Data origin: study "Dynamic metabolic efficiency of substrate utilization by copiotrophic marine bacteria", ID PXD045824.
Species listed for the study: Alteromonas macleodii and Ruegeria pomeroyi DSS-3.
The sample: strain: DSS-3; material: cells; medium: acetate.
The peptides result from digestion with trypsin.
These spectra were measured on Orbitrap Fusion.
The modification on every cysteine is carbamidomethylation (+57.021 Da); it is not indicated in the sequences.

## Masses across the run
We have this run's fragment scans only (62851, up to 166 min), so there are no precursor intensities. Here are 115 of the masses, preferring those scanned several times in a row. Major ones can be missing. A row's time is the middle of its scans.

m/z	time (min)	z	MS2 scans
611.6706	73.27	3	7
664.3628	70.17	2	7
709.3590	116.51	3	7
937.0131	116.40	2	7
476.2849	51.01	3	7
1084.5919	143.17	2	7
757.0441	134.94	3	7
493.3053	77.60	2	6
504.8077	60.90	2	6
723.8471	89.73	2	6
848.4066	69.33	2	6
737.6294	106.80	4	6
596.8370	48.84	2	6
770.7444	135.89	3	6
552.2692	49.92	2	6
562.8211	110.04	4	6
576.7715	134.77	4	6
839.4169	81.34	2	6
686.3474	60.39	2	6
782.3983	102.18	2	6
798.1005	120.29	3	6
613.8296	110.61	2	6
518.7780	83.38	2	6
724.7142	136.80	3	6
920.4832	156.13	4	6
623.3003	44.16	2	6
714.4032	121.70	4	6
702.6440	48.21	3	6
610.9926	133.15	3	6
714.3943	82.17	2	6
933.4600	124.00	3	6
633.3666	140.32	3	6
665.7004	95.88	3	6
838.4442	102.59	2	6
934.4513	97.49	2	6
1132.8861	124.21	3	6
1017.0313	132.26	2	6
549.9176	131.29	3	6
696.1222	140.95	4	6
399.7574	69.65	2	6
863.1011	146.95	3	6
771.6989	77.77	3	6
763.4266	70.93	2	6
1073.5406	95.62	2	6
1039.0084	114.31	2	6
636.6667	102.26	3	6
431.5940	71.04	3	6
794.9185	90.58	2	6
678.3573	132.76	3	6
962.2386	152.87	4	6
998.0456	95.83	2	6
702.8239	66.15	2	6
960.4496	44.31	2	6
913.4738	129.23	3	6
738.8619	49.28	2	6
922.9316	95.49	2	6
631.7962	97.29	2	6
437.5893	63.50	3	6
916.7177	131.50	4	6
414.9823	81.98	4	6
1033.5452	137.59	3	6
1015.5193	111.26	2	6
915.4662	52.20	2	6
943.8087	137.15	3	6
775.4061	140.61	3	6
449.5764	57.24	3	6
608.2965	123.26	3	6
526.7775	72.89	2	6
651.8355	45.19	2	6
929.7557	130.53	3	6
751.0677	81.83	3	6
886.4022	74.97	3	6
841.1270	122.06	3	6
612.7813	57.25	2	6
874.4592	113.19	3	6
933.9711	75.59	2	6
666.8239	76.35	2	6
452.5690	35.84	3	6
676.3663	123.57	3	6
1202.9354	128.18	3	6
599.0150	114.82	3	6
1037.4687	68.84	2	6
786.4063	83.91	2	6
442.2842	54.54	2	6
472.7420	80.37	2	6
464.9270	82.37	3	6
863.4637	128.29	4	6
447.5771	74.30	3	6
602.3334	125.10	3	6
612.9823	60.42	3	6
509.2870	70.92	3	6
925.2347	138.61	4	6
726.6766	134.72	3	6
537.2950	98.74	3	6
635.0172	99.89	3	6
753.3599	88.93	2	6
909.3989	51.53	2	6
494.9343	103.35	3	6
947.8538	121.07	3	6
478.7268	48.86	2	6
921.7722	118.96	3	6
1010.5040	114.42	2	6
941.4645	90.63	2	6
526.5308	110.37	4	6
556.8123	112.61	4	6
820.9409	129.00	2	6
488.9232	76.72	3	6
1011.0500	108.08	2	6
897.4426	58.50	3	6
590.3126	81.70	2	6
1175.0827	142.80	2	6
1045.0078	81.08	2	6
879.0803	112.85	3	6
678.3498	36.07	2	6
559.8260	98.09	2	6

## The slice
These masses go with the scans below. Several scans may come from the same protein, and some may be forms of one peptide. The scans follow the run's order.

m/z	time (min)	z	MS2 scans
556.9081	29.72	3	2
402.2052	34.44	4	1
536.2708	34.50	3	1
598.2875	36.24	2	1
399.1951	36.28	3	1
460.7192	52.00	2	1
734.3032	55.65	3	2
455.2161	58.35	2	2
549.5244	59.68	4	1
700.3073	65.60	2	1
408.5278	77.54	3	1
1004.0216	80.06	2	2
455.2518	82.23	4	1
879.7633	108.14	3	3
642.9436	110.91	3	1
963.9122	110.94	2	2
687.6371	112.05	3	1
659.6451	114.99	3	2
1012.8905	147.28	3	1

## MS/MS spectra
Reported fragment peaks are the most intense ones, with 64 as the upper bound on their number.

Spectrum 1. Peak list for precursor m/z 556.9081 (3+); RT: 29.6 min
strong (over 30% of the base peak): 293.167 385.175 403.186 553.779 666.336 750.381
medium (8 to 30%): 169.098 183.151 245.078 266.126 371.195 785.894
Assigned peaks: [(266.13, "b2 +HQ"), (403.19, "b3 +H"), (371.20, "b6++ +PLQ"), (245.08, "y2-H2O"), (385.18, "b3-H2O")]
Assignment: HQHPLQCTM(+15.99)EKED
P(correct): 0.90
Source protein: ATP-dependent Clp protease adapter protein ClpS (clpS, Q5LMA7)

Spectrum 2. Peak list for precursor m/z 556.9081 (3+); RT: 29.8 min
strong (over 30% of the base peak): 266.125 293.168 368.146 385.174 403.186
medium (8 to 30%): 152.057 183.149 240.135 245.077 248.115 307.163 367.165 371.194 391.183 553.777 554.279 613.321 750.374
Same precursor as scan 1 and at about the same time. Recurring here: scan 1's b2, b3 and b6++.
Assigned peaks: [(391.18, "y3 +KED"), (266.13, "b2 +HQ"), (403.19, "b3 +H"), (613.32, "b5 +PL"), (307.16, "b5++"), (371.19, "b6++ +Q"), (245.08, "y2-H2O"), (248.12, "b2-H2O"), (385.17, "b3-H2O")]
Assignment: HQHPLQCTM(+15.99)EKED
P(correct): 0.90
Source protein: ATP-dependent Clp protease adapter protein ClpS (clpS, Q5LMA7)

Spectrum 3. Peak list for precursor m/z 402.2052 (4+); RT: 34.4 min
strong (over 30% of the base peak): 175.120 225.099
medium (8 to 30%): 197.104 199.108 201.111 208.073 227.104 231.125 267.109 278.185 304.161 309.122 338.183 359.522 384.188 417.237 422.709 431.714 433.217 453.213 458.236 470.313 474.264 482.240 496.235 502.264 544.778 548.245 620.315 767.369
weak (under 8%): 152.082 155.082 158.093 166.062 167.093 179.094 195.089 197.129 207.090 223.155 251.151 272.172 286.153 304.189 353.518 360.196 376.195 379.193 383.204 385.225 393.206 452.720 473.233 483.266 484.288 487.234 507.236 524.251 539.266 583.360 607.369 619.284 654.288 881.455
Assigned peaks: [(175.12, "y1 +R"), (304.16, "y2 +E"), (201.11, "y3++ +P"), (502.26, "y4 +T"), (881.46, "y7 +HEL"), (225.10, "b2 +SH"), (338.18, "b3 +I"), (453.21, "b4 +D"), (431.71, "b8++"), (496.24, "b9++ +E"), (158.09, "y1-NH3"), (286.15, "y2-H2O"), (383.20, "y3-H2O"), (384.19, "y3-NH3"), (207.09, "b2-H2O"), (422.71, "b8-H2O++"), (487.23, "b9-H2O++"), (197.10, "a2"), (199.11, "internal-TP"), (223.16, "internal-HI-CO"), (227.10, "internal-PE"), (251.15, "internal-HI"), (267.11, "internal-HE"), (482.24, "internal-SKHE")]
Assignment: SHIDGSKHELTPER
P(correct): 0.99
Source protein: Queuine tRNA-ribosyltransferase (tgt, Q5LQ80)
Probable second peptide in the scan: IDRVVADGSNR, 3+, precursor 401.21. Ions: y3 376.20, y4 433.22, b4 484.29, y5 548.25, b5 583.36, y6 619.28

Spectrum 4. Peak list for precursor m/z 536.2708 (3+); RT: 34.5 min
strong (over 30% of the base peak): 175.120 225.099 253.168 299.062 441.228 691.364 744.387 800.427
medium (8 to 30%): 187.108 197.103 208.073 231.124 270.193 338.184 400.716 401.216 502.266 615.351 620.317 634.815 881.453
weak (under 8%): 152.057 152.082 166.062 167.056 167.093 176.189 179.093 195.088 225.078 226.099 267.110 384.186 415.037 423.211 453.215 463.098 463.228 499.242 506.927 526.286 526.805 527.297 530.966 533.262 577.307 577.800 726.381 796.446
Assigned peaks: [(175.12, "y1 +R"), (401.22, "y3 +PE"), (502.27, "y4 +T"), (615.35, "y5 +L"), (744.39, "y6 +E"), (881.45, "y7 +H"), (441.23, "y7++"), (577.31, "y10++ +GSK"), (634.82, "y11++ +D"), (691.36, "y12++ +I"), (506.93, "y13+++ +H"), (225.10, "b2 +SH"), (338.18, "b3 +I"), (453.22, "b4 +D"), (384.19, "y3-NH3"), (726.38, "y6-H2O"), (197.10, "a2"), (267.11, "internal-HE")]
Assignment: SHIDGSKHELTPER as its M+1 isotope
P(correct): 0.99
Source protein: Queuine tRNA-ribosyltransferase (tgt, Q5LQ80)

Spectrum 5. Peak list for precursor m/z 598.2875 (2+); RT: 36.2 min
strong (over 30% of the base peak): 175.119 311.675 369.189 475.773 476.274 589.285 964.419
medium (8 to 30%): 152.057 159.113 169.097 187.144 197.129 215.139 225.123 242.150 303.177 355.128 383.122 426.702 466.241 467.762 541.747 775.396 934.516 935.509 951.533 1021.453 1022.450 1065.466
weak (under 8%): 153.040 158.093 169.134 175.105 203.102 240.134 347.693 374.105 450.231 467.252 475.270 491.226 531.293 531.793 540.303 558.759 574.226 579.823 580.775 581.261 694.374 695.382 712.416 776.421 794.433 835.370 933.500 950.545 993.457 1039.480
Assigned peaks: [(175.12, "y1 +R"), (303.18, "y3 +GA"), (466.24, "y4 +Y"), (311.68, "y5++ +R"), (369.19, "y6++ +D"), (426.70, "y7++ +D"), (491.23, "y8++ +E"), (541.75, "y9++ +T"), (215.14, "b2 +LT"), (1021.45, "b9"), (158.09, "y1-NH3"), (835.37, "y7-NH3"), (964.42, "y8-NH3"), (1065.47, "y9-NH3"), (197.13, "b2-H2O"), (187.14, "a2"), (589.29, "prec-H2O++")]
Assignment: LTEDDRYGAR
P(correct): 0.99
Source protein: Oxidoreductase, aldo/keto reductase family (SPO0643, Q5LVQ7)

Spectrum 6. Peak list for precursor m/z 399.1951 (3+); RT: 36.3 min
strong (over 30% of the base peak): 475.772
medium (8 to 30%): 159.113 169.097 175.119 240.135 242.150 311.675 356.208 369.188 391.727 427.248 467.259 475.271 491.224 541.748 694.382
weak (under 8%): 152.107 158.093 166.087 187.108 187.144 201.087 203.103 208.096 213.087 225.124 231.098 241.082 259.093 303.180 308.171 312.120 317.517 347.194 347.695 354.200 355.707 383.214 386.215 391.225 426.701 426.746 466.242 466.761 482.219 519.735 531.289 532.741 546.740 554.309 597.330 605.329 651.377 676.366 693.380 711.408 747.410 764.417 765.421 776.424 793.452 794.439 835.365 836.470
The same neutral mass as scan 5, at another charge and at about the same time. Shared peaks include scan 5's y1, y3, y4, y5++, y6++, y7++, y8++ and y9++.
Assigned peaks: [(175.12, "y1 +R"), (303.18, "y3 +GA"), (466.24, "y4 +Y"), (311.68, "y5++ +R"), (369.19, "y6++ +D"), (426.70, "y7++ +D"), (491.22, "y8++ +E"), (541.75, "y9++ +T"), (158.09, "y1-NH3"), (835.37, "y7-NH3"), (482.22, "y8-H2O++"), (532.74, "y9-H2O++"), (187.14, "a2")]
Assignment: LTEDDRYGAR
P(correct): 0.99
Source protein: Oxidoreductase, aldo/keto reductase family (SPO0643, Q5LVQ7)

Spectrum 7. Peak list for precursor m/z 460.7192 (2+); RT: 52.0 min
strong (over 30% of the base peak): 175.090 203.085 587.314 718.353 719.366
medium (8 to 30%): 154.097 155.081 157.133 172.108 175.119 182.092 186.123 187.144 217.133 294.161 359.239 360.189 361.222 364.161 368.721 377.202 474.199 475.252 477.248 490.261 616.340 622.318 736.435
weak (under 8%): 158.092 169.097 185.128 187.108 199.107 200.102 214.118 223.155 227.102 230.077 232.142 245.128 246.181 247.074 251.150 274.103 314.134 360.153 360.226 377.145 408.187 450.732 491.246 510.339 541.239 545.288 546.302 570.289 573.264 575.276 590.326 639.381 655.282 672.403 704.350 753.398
Assigned peaks: [(175.12, "y1 +R"), (361.22, "y3 +SV"), (490.26, "y4 +E"), (587.31, "y5 +P"), (294.16, "y5++"), (718.35, "y6 +M"), (203.09, "b2 +AM"), (158.09, "y1-NH3"), (570.29, "y5-NH3"), (175.09, "a2"), (314.13, "internal-PES")]
Assignment: AMMPESVR
P(correct): 0.99
Source protein: Queuine tRNA-ribosyltransferase (tgt, Q5LQ80)
Probable second peptide in the scan: QAPFDNVK, 2+, precursor 459.74. Ions: b2 200.10, y2 246.18, y3 360.23, y4 475.25, y5 622.32, y6 719.37

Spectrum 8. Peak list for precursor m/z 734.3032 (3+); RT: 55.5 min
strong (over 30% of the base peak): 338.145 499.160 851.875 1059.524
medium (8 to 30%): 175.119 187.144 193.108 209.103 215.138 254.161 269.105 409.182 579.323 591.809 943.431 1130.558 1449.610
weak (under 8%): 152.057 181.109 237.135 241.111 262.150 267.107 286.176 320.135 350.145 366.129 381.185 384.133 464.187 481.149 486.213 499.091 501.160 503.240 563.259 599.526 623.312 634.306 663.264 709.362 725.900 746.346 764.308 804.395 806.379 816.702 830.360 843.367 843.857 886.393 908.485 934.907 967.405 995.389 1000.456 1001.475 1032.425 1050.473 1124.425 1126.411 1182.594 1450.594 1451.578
Assigned peaks: [(175.12, "y1 +R"), (503.24, "y4 +PAC"), (663.26, "y5 +C"), (764.31, "y6 +T"), (995.39, "y8 +AC"), (1124.43, "y9 +E"), (1449.61, "y12 +PLD"), (851.88, "y14++ +PR"), (1032.43, "y17++ +MDD"), (269.11, "b2 +HM"), (384.13, "b3 +D"), (499.16, "b4 +D"), (486.21, "y4-NH3"), (843.37, "y14-NH3++"), (366.13, "b3-H2O"), (481.15, "b4-H2O"), (241.11, "a2"), (254.16, "internal-PR"), (579.32, "internal-PRPLD")]
Assignment: HMDDPRPLDEACTCPACR
P(correct): 0.99
Source protein: Queuine tRNA-ribosyltransferase (tgt, Q5LQ80)

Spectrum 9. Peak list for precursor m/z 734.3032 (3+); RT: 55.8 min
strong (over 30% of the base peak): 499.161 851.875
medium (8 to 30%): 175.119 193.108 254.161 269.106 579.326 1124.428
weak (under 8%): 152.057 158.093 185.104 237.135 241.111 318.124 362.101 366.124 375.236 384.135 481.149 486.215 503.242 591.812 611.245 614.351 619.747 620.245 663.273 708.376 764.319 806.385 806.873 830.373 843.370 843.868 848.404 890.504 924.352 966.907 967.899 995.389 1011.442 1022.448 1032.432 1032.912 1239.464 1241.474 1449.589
The same precursor as scan 8 and at about the same time. Recurring here: that scan's y4, y5, y6, y8, y9, y12, y14++ and y17++.
Assigned peaks: [(175.12, "y1 +R"), (503.24, "y4 +PAC"), (663.27, "y5 +C"), (764.32, "y6 +T"), (924.35, "y7 +C"), (995.39, "y8 +A"), (1124.43, "y9 +E"), (1239.46, "y10 +D"), (1449.59, "y12 +PL"), (851.88, "y14++ +PR"), (966.91, "y16++ +DD"), (1032.43, "y17++ +M"), (269.11, "b2 +HM"), (384.14, "b3 +D"), (499.16, "b4 +D"), (158.09, "y1-NH3"), (318.12, "y2-NH3"), (486.22, "y4-NH3"), (843.37, "y14-NH3++"), (366.12, "b3-H2O"), (481.15, "b4-H2O"), (241.11, "a2"), (254.16, "internal-PR"), (362.10, "internal-MDD"), (579.33, "internal-PRPLD"), (843.87, "y14-NH3++ M+1")]
Assignment: HMDDPRPLDEACTCPACR
P(correct): 0.99
Source protein: Queuine tRNA-ribosyltransferase (tgt, Q5LQ80)

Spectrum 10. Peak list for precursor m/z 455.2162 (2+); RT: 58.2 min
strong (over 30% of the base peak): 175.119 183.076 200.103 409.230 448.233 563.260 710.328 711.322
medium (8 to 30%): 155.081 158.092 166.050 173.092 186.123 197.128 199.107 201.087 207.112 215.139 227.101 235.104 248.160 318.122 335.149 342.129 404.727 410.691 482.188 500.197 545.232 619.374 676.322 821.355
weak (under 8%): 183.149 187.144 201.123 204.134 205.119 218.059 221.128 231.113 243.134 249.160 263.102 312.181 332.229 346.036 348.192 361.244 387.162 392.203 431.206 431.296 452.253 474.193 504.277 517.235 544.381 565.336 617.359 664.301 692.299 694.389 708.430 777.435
Assigned peaks: [(175.12, "y1 +R"), (335.15, "y2 +C"), (448.23, "y3 +I"), (563.26, "y4 +D"), (710.33, "y5 +F"), (200.10, "b2 +AQ"), (158.09, "y1-NH3"), (318.12, "y2-NH3"), (431.21, "y3-NH3"), (821.36, "y6-NH3"), (410.69, "y6-H2O++"), (183.08, "b2-NH3"), (263.10, "internal-FD")]
Assignment: AQFDICR
P(correct): 0.99
Source protein: Oxidoreductase, aldo/keto reductase family (SPO0643, Q5LVQ7)

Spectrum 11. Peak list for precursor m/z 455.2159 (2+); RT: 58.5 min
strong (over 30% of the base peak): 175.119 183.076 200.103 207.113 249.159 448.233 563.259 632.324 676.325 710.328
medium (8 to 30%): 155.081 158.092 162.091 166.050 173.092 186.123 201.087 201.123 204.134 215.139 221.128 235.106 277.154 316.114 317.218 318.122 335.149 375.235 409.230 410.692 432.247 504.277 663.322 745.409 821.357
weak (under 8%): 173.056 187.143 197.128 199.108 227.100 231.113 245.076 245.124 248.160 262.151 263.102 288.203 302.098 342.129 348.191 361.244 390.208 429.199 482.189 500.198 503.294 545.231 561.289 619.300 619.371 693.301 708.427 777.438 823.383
Same precursor as scan 10 and at about the same time. The peaks in common include that scan's b2, y1, y2, y3, y4 and y5.
Assigned peaks: [(175.12, "y1 +R"), (335.15, "y2 +C"), (448.23, "y3 +I"), (563.26, "y4 +D"), (710.33, "y5 +F"), (200.10, "b2 +AQ"), (158.09, "y1-NH3"), (318.12, "y2-NH3"), (693.30, "y5-NH3"), (821.36, "y6-NH3"), (410.69, "y6-H2O++"), (183.08, "b2-NH3")]
Assignment: AQFDICR
P(correct): 0.99
Source protein: Oxidoreductase, aldo/keto reductase family (SPO0643, Q5LVQ7)
Probable second peptide in the scan: YLAEDLGK, 2+, precursor 454.74. Ions: y2 204.13, b2 277.15, y3 317.22, b3 348.19, y4 432.25, y5 561.29, y6 632.32, y7 745.41

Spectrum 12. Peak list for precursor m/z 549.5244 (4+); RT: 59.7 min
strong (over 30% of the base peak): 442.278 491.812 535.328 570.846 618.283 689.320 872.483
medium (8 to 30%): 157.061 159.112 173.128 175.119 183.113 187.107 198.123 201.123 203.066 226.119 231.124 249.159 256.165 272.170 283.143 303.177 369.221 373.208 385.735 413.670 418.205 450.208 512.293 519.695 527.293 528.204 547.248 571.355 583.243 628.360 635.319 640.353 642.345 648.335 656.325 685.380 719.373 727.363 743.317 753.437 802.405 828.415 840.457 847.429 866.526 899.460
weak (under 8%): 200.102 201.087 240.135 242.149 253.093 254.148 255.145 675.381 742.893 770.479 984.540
Assigned peaks: [(175.12, "y1 +R"), (272.17, "y2 +P"), (385.74, "y6++"), (442.28, "y7++ +L"), (491.81, "y8++ +V"), (535.33, "y9++ +S"), (570.85, "y10++ +A"), (628.36, "y11++ +D"), (685.38, "y12++ +N"), (742.89, "y13++ +D"), (203.07, "b2 +SD"), (583.24, "b5 +KHD"), (413.67, "b7++ +QD"), (528.20, "b9++ +ND"), (255.15, "y2-NH3"), (512.29, "y4-NH3"), (640.35, "y5-NH3"), (753.44, "y6-NH3"), (866.53, "y7-NH3"), (450.21, "b4-H2O"), (519.70, "b9-NH3++"), (159.11, "internal-SV-CO"), (187.11, "internal-SV"), (242.15, "internal-LQ"), (253.09, "internal-HD")]
Assignment: SDKHDQDNDASVLLQTRPR
P(correct): 0.99
Source protein: ATP-dependent Clp protease adapter protein ClpS (clpS, Q5LMA7)

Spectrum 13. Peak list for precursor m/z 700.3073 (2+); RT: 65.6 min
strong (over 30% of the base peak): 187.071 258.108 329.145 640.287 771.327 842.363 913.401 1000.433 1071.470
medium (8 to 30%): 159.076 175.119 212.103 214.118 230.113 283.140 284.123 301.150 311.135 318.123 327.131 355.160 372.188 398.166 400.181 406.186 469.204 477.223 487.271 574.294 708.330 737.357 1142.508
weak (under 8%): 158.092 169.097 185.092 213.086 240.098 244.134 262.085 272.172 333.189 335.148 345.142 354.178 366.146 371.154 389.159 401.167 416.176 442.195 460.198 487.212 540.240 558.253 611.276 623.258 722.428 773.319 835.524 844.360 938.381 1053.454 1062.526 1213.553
Assigned peaks: [(175.12, "y1 +R"), (335.15, "y2 +C"), (406.19, "y3 +A"), (477.22, "y4 +A"), (640.29, "y5 +Y"), (771.33, "y6 +M"), (842.36, "y7 +A"), (913.40, "y8 +A"), (1000.43, "y9 +S"), (1071.47, "y10 +A"), (1142.51, "y11 +A"), (1213.55, "y12 +A"), (187.07, "b2 +AD"), (258.11, "b3 +A"), (329.15, "b4 +A"), (400.18, "b5 +A"), (487.21, "b6 +S"), (558.25, "b7 +A"), (158.09, "y1-NH3"), (318.12, "y2-NH3"), (389.16, "y3-NH3"), (460.20, "y4-NH3"), (623.26, "y5-NH3"), (1053.45, "y10-H2O"), (240.10, "b3-H2O"), (311.14, "b4-H2O"), (469.20, "b6-H2O"), (540.24, "b7-H2O"), (611.28, "b8-H2O"), (159.08, "a2"), (230.11, "a3"), (301.15, "a4"), (372.19, "a5"), (214.12, "internal-AAA"), (366.15, "internal-AMY")]
Assignment: ADAAASAAMYAACR
P(correct): 0.99
Source protein: Oxidoreductase, aldo/keto reductase family (SPO0643, Q5LVQ7)

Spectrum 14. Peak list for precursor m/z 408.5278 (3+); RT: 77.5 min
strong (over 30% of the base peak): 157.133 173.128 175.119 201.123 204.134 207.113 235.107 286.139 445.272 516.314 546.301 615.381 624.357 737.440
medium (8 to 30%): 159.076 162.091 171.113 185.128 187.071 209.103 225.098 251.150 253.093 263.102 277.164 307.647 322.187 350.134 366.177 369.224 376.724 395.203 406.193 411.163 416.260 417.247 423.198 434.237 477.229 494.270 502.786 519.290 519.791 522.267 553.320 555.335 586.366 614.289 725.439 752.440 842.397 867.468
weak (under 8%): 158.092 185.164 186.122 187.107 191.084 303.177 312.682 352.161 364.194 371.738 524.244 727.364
Assigned peaks: [(204.13, "y2 +GK"), (406.19, "y4 +SD"), (477.23, "y5 +A"), (614.29, "y6 +H"), (307.65, "y6++"), (727.36, "y7 +L"), (364.19, "y7++"), (842.40, "y8 +D"), (235.11, "b2 +FS"), (186.12, "y2-H2O"), (187.11, "y2-NH3"), (207.11, "a2")]
Assignment: FSFDLHASDGK
P(correct): 0.99
Source protein: Queuine tRNA-ribosyltransferase (tgt, Q5LQ80)
Probable second peptide in the scan: ALGIDHVVLER, 3+, precursor 407.90. Ions: y1 175.12, b2 185.13, y3 417.25, y4 516.31, y5 615.38, y6 752.44, y7 867.47

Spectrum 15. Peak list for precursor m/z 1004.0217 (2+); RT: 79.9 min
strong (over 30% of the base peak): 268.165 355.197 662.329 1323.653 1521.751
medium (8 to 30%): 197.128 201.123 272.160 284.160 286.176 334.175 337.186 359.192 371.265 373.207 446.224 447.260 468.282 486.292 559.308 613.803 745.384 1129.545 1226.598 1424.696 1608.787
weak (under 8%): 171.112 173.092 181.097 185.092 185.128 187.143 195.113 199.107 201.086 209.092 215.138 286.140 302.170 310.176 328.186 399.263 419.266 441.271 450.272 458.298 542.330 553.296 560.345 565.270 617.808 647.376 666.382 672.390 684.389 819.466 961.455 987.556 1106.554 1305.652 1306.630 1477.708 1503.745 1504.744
Assigned peaks: [(745.38, "y6"), (961.46, "y8 +TD"), (1129.55, "y10 +PA"), (565.27, "y10++"), (1226.60, "y11 +P"), (613.80, "y11++"), (1323.65, "y12 +P"), (662.33, "y12++"), (1424.70, "y13 +T"), (1521.75, "y14 +P"), (1608.79, "y15 +S"), (215.14, "b2 +LT"), (286.18, "b3 +A"), (399.26, "b4 +L"), (486.29, "b5 +S"), (684.39, "b7 +PT"), (201.09, "y2-NH3"), (1305.65, "y12-H2O"), (1306.63, "y12-NH3"), (1503.75, "y14-H2O"), (197.13, "b2-H2O"), (268.17, "b3-H2O"), (468.28, "b5-H2O"), (666.38, "b7-H2O"), (187.14, "a2"), (371.27, "a4"), (458.30, "a5"), (171.11, "internal-PT-CO"), (173.09, "internal-TA"), (181.10, "internal-PT-H2O"), (185.09, "internal-SP"), (185.13, "internal-AL"), (195.11, "internal-PP"), (199.11, "internal-PT"), (201.12, "internal-LS"), (272.16, "internal-ALS"), (286.14, "internal-SPT"), (373.21, "internal-TALS"), (1504.74, "y14-H2O M+1")]
Assignment: LTALSPTPPPATDRIEEQA
P(correct): 0.99
Source protein: Oxidoreductase, aldo/keto reductase family (SPO0643, Q5LVQ7)

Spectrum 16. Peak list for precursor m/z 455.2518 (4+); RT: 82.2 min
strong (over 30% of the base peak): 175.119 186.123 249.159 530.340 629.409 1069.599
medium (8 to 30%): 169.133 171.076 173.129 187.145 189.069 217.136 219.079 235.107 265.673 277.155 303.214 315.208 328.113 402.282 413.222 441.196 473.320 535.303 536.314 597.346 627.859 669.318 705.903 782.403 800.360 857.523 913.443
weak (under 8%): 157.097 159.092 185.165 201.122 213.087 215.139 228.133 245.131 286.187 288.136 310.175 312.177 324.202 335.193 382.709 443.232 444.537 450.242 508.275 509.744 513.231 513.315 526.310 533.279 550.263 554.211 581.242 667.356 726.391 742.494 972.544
Assigned peaks: [(175.12, "y1 +R"), (303.21, "y2 +K"), (402.28, "y3 +V"), (473.32, "y4 +A"), (530.34, "y5 +G"), (265.67, "y5++"), (629.41, "y6 +V"), (315.21, "y6++"), (742.49, "y7 +I"), (857.52, "y8 +D"), (972.54, "y9 +D"), (1069.60, "y10 +P"), (535.30, "y10++"), (627.86, "y12++ +GK"), (705.90, "y14++ +GV"), (277.16, "b2 +YL"), (286.19, "y2-NH3"), (513.32, "y5-NH3"), (249.16, "a2"), (157.10, "internal-GV"), (186.12, "internal-GK"), (189.07, "internal-MG"), (213.09, "internal-PD"), (217.14, "internal-LM-CO"), (228.13, "internal-VGA"), (245.13, "internal-LM"), (288.14, "internal-MGV"), (328.11, "internal-PDD"), (441.20, "internal-PDDI")]
Assignment: YLMGVGKPDDIVGAVKR
P(correct): 0.99
Source protein: Queuine tRNA-ribosyltransferase (tgt, Q5LQ80)

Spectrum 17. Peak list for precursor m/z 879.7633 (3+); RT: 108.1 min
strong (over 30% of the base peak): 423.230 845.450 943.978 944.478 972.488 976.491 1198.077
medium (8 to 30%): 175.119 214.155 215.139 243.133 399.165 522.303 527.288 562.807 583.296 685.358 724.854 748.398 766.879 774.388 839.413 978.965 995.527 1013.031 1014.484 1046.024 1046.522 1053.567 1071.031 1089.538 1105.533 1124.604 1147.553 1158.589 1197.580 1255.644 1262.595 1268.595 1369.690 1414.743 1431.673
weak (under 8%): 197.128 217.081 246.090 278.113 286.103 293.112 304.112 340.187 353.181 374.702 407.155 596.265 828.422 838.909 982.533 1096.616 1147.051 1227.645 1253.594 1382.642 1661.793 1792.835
Assigned peaks: [(175.12, "y1 +R"), (522.30, "y4 +LYA"), (748.40, "y6 +PE"), (374.70, "y6++"), (845.45, "y7 +P"), (423.23, "y7++"), (976.49, "y8 +M"), (1105.53, "y9 +E"), (1268.60, "y10 +Y"), (1382.64, "y11 +N"), (685.36, "b6"), (982.53, "b9 +PSL"), (1053.57, "b10 +A"), (527.29, "b10++"), (1124.60, "b11 +A"), (562.81, "b11++"), (1255.64, "b12 +M"), (1369.69, "b13 +N"), (766.88, "b14++ +Y"), (1661.79, "b15 +E"), (1792.84, "b16 +M"), (828.42, "y7-NH3"), (1096.62, "a11"), (1227.65, "a12"), (215.14, "internal-EL-CO"), (243.13, "internal-EL"), (246.09, "internal-MN"), (278.11, "internal-NY"), (293.11, "internal-YE"), (340.19, "internal-PEL"), (407.16, "internal-NYE")]
Assignment: SAEQLRPSLAAMNYEMPPELYAR
P(correct): 0.99
Source protein: Oxidoreductase, aldo/keto reductase family (SPO0643, Q5LVQ7)

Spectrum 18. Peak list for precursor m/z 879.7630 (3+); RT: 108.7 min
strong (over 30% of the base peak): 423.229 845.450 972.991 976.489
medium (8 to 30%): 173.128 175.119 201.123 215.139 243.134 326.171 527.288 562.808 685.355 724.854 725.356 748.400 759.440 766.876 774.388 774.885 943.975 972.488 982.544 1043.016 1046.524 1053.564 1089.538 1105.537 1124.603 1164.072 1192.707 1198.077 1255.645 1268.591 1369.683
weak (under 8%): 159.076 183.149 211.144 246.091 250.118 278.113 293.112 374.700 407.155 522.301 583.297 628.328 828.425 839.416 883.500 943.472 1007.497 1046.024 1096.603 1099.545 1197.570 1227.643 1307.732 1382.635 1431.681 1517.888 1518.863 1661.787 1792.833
The same precursor as scan 17. Shared peaks include that scan's y6, y6++, y7, y7++, y8, y9, y10 and y11.
Assigned peaks: [(175.12, "y1 +R"), (522.30, "y4 +LYA"), (326.17, "y5++ +E"), (748.40, "y6 +P"), (374.70, "y6++"), (845.45, "y7 +P"), (423.23, "y7++"), (976.49, "y8 +M"), (1105.54, "y9 +E"), (1268.59, "y10 +Y"), (1382.64, "y11 +N"), (159.08, "b2 +SA"), (685.36, "b6"), (982.54, "b9 +PSL"), (1053.56, "b10 +A"), (527.29, "b10++"), (1124.60, "b11 +A"), (562.81, "b11++"), (1255.65, "b12 +M"), (628.33, "b12++"), (1369.68, "b13 +N"), (766.88, "b14++ +Y"), (1661.79, "b15 +E"), (1792.83, "b16 +M"), (828.43, "y7-NH3"), (1046.02, "y18-H2O++"), (1096.60, "a11"), (1227.64, "a12"), (173.13, "internal-SL-CO"), (201.12, "internal-SL"), (215.14, "internal-EL-CO"), (243.13, "internal-EL"), (246.09, "internal-MN"), (250.12, "internal-NY-CO"), (278.11, "internal-NY"), (293.11, "internal-YE"), (407.16, "internal-NYE"), (1046.52, "y18-H2O++ M+1")]
Assignment: SAEQLRPSLAAMNYEMPPELYAR
P(correct): 0.99
Source protein: Oxidoreductase, aldo/keto reductase family (SPO0643, Q5LVQ7)

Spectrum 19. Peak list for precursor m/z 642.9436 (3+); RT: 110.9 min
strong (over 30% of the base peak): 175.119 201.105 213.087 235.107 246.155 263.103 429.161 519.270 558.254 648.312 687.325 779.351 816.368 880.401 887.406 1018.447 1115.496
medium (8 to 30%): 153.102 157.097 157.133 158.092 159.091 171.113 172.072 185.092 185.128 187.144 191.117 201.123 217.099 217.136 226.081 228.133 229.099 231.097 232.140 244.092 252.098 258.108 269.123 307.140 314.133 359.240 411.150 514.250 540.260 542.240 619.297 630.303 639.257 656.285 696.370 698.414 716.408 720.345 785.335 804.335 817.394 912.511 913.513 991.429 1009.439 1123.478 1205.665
Assigned peaks: [(175.12, "y1 +R"), (246.16, "y2 +A"), (359.24, "y3 +L"), (519.27, "y4 +C"), (648.31, "y5 +E"), (779.35, "y6 +M"), (880.40, "y7 +T"), (1009.44, "y8 +E"), (1123.48, "y9 +N"), (263.10, "b2 +FD"), (804.34, "b7"), (158.09, "y1-NH3"), (630.30, "y5-H2O"), (991.43, "y8-H2O"), (235.11, "a2"), (314.13, "internal-PDT"), (429.16, "internal-DPDT"), (656.29, "internal-PDTDLN")]
Assignment: FDPDTDLNETMECLAR
P(correct): 0.99
Source protein: Oxidoreductase, aldo/keto reductase family (SPO0643, Q5LVQ7)
Probable second peptide in the scan: GNPMAEFSMFR, 2+, precursor 643.79. Ions: b2 172.07, b3 269.12, y4 540.26, y5 687.33, y6 816.37, y7 887.41, y8 1018.45, y9 1115.50

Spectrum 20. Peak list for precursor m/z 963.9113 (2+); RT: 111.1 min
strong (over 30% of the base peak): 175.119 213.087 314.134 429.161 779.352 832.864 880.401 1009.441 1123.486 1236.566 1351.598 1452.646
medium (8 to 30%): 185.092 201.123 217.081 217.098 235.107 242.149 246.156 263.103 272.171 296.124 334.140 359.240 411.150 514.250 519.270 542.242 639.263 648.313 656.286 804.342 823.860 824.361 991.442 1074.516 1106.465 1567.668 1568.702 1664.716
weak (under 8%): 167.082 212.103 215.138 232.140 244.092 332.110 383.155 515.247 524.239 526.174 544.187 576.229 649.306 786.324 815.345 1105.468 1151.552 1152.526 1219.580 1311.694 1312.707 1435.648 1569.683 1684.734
Same neutral mass as scan 19, in a different charge state and at about the same time. The peaks in common include that scan's y2, y3, y4, y5, y6, y7, y8 and y9.
Assigned peaks: [(175.12, "y1 +R"), (246.16, "y2 +A"), (359.24, "y3 +L"), (519.27, "y4 +C"), (648.31, "y5 +E"), (779.35, "y6 +M"), (880.40, "y7 +T"), (1009.44, "y8 +E"), (1123.49, "y9 +N"), (1236.57, "y10 +L"), (1351.60, "y11 +D"), (1452.65, "y12 +T"), (1567.67, "y13 +D"), (1664.72, "y14 +P"), (832.86, "y14++"), (263.10, "b2 +FD"), (576.23, "b5 +PDT"), (804.34, "b7 +DL"), (1105.47, "y9-H2O"), (1106.47, "y9-NH3"), (823.86, "y14-H2O++"), (786.32, "b7-H2O"), (235.11, "a2"), (185.09, "internal-DP-CO"), (213.09, "internal-DP"), (217.08, "internal-DT"), (244.09, "internal-NE"), (296.12, "internal-PDT-H2O"), (314.13, "internal-PDT"), (332.11, "internal-DTD"), (429.16, "internal-DPDT"), (542.24, "internal-PDTDL"), (656.29, "internal-PDTDLN")]
Assignment: FDPDTDLNETMECLAR
P(correct): 0.99
Source protein: Oxidoreductase, aldo/keto reductase family (SPO0643, Q5LVQ7)

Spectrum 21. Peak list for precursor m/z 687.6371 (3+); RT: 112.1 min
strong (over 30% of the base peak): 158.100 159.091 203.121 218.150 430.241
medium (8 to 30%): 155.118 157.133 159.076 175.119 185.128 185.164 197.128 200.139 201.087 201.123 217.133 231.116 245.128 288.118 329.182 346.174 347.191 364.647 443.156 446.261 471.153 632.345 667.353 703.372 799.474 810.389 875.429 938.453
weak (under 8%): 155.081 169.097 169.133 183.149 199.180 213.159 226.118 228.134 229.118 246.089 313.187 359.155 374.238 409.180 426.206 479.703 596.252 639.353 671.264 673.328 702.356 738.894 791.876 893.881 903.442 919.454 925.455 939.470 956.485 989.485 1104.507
Assigned peaks: no assignments
Assignment: no confident match

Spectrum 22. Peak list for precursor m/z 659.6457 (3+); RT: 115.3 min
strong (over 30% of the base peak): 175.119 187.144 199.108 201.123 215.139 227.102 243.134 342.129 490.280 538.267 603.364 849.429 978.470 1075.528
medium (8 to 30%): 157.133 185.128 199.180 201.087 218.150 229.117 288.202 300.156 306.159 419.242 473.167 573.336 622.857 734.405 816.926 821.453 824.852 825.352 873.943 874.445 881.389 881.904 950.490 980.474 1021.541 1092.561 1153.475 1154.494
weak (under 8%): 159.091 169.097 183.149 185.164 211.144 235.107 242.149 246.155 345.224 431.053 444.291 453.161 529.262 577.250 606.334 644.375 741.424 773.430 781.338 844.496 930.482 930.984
Assigned peaks: no assignments
Assignment: no reliable match

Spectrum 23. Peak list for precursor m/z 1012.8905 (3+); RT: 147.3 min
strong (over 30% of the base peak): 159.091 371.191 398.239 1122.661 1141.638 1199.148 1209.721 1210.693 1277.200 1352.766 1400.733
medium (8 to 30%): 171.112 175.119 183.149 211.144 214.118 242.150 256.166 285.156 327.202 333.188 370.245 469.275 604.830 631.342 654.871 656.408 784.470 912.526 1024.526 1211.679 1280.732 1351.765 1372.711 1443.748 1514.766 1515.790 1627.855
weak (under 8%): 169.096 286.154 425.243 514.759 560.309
Assigned peaks: no assignments
Assignment: unknown

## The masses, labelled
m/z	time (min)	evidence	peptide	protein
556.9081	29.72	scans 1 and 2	HQHPLQCTM(+15.99)EKED	clpS
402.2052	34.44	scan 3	SHIDGSKHELTPER	tgt
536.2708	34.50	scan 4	SHIDGSKHELTPER as its M+1 isotope	tgt
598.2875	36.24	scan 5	LTEDDRYGAR	Oxidoreductase, aldo/keto reductase family (Q5LVQ7)
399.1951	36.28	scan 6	LTEDDRYGAR	Oxidoreductase, aldo/keto reductase family (Q5LVQ7)
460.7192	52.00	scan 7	AMMPESVR	tgt
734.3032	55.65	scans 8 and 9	HMDDPRPLDEACTCPACR	tgt
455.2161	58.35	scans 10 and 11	AQFDICR	Oxidoreductase, aldo/keto reductase family (Q5LVQ7)
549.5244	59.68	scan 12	SDKHDQDNDASVLLQTRPR	clpS
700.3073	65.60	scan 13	ADAAASAAMYAACR	Oxidoreductase, aldo/keto reductase family (Q5LVQ7)
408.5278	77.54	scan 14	FSFDLHASDGK	tgt
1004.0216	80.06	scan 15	LTALSPTPPPATDRIEEQA	Oxidoreductase, aldo/keto reductase family (Q5LVQ7)
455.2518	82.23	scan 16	YLMGVGKPDDIVGAVKR	tgt
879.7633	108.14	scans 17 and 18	SAEQLRPSLAAMNYEMPPELYAR	Oxidoreductase, aldo/keto reductase family (Q5LVQ7)
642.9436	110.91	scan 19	FDPDTDLNETMECLAR	Oxidoreductase, aldo/keto reductase family (Q5LVQ7)
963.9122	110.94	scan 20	FDPDTDLNETMECLAR	Oxidoreductase, aldo/keto reductase family (Q5LVQ7)
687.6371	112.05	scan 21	unassigned	-
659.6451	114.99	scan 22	unassigned	-
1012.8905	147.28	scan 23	unassigned	-

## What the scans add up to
- Scans 1, 2 and 12: 2 peptides of ATP-dependent Clp protease adapter protein ClpS (clpS, Q5LMA7). These scans cover residues 9-27 and 101-113 of its 113 residues.
- Scans 3, 4, 7, 8, 9, 14 and 16: 5 peptides of Queuine tRNA-ribosyltransferase (tgt, Q5LQ80). These scans cover residues 5-15, 44-51, 117-130, 245-261 and 294-311 of its 376 residues.
- Scans 5, 6, 10, 11, 13, 15, 17, 18, 19 and 20: 6 peptides of Oxidoreductase, aldo/keto reductase family (SPO0643, Q5LVQ7). These scans cover residues 27-40, 92-98, 114-129, 215-224 and 271-312 of its 312 residues.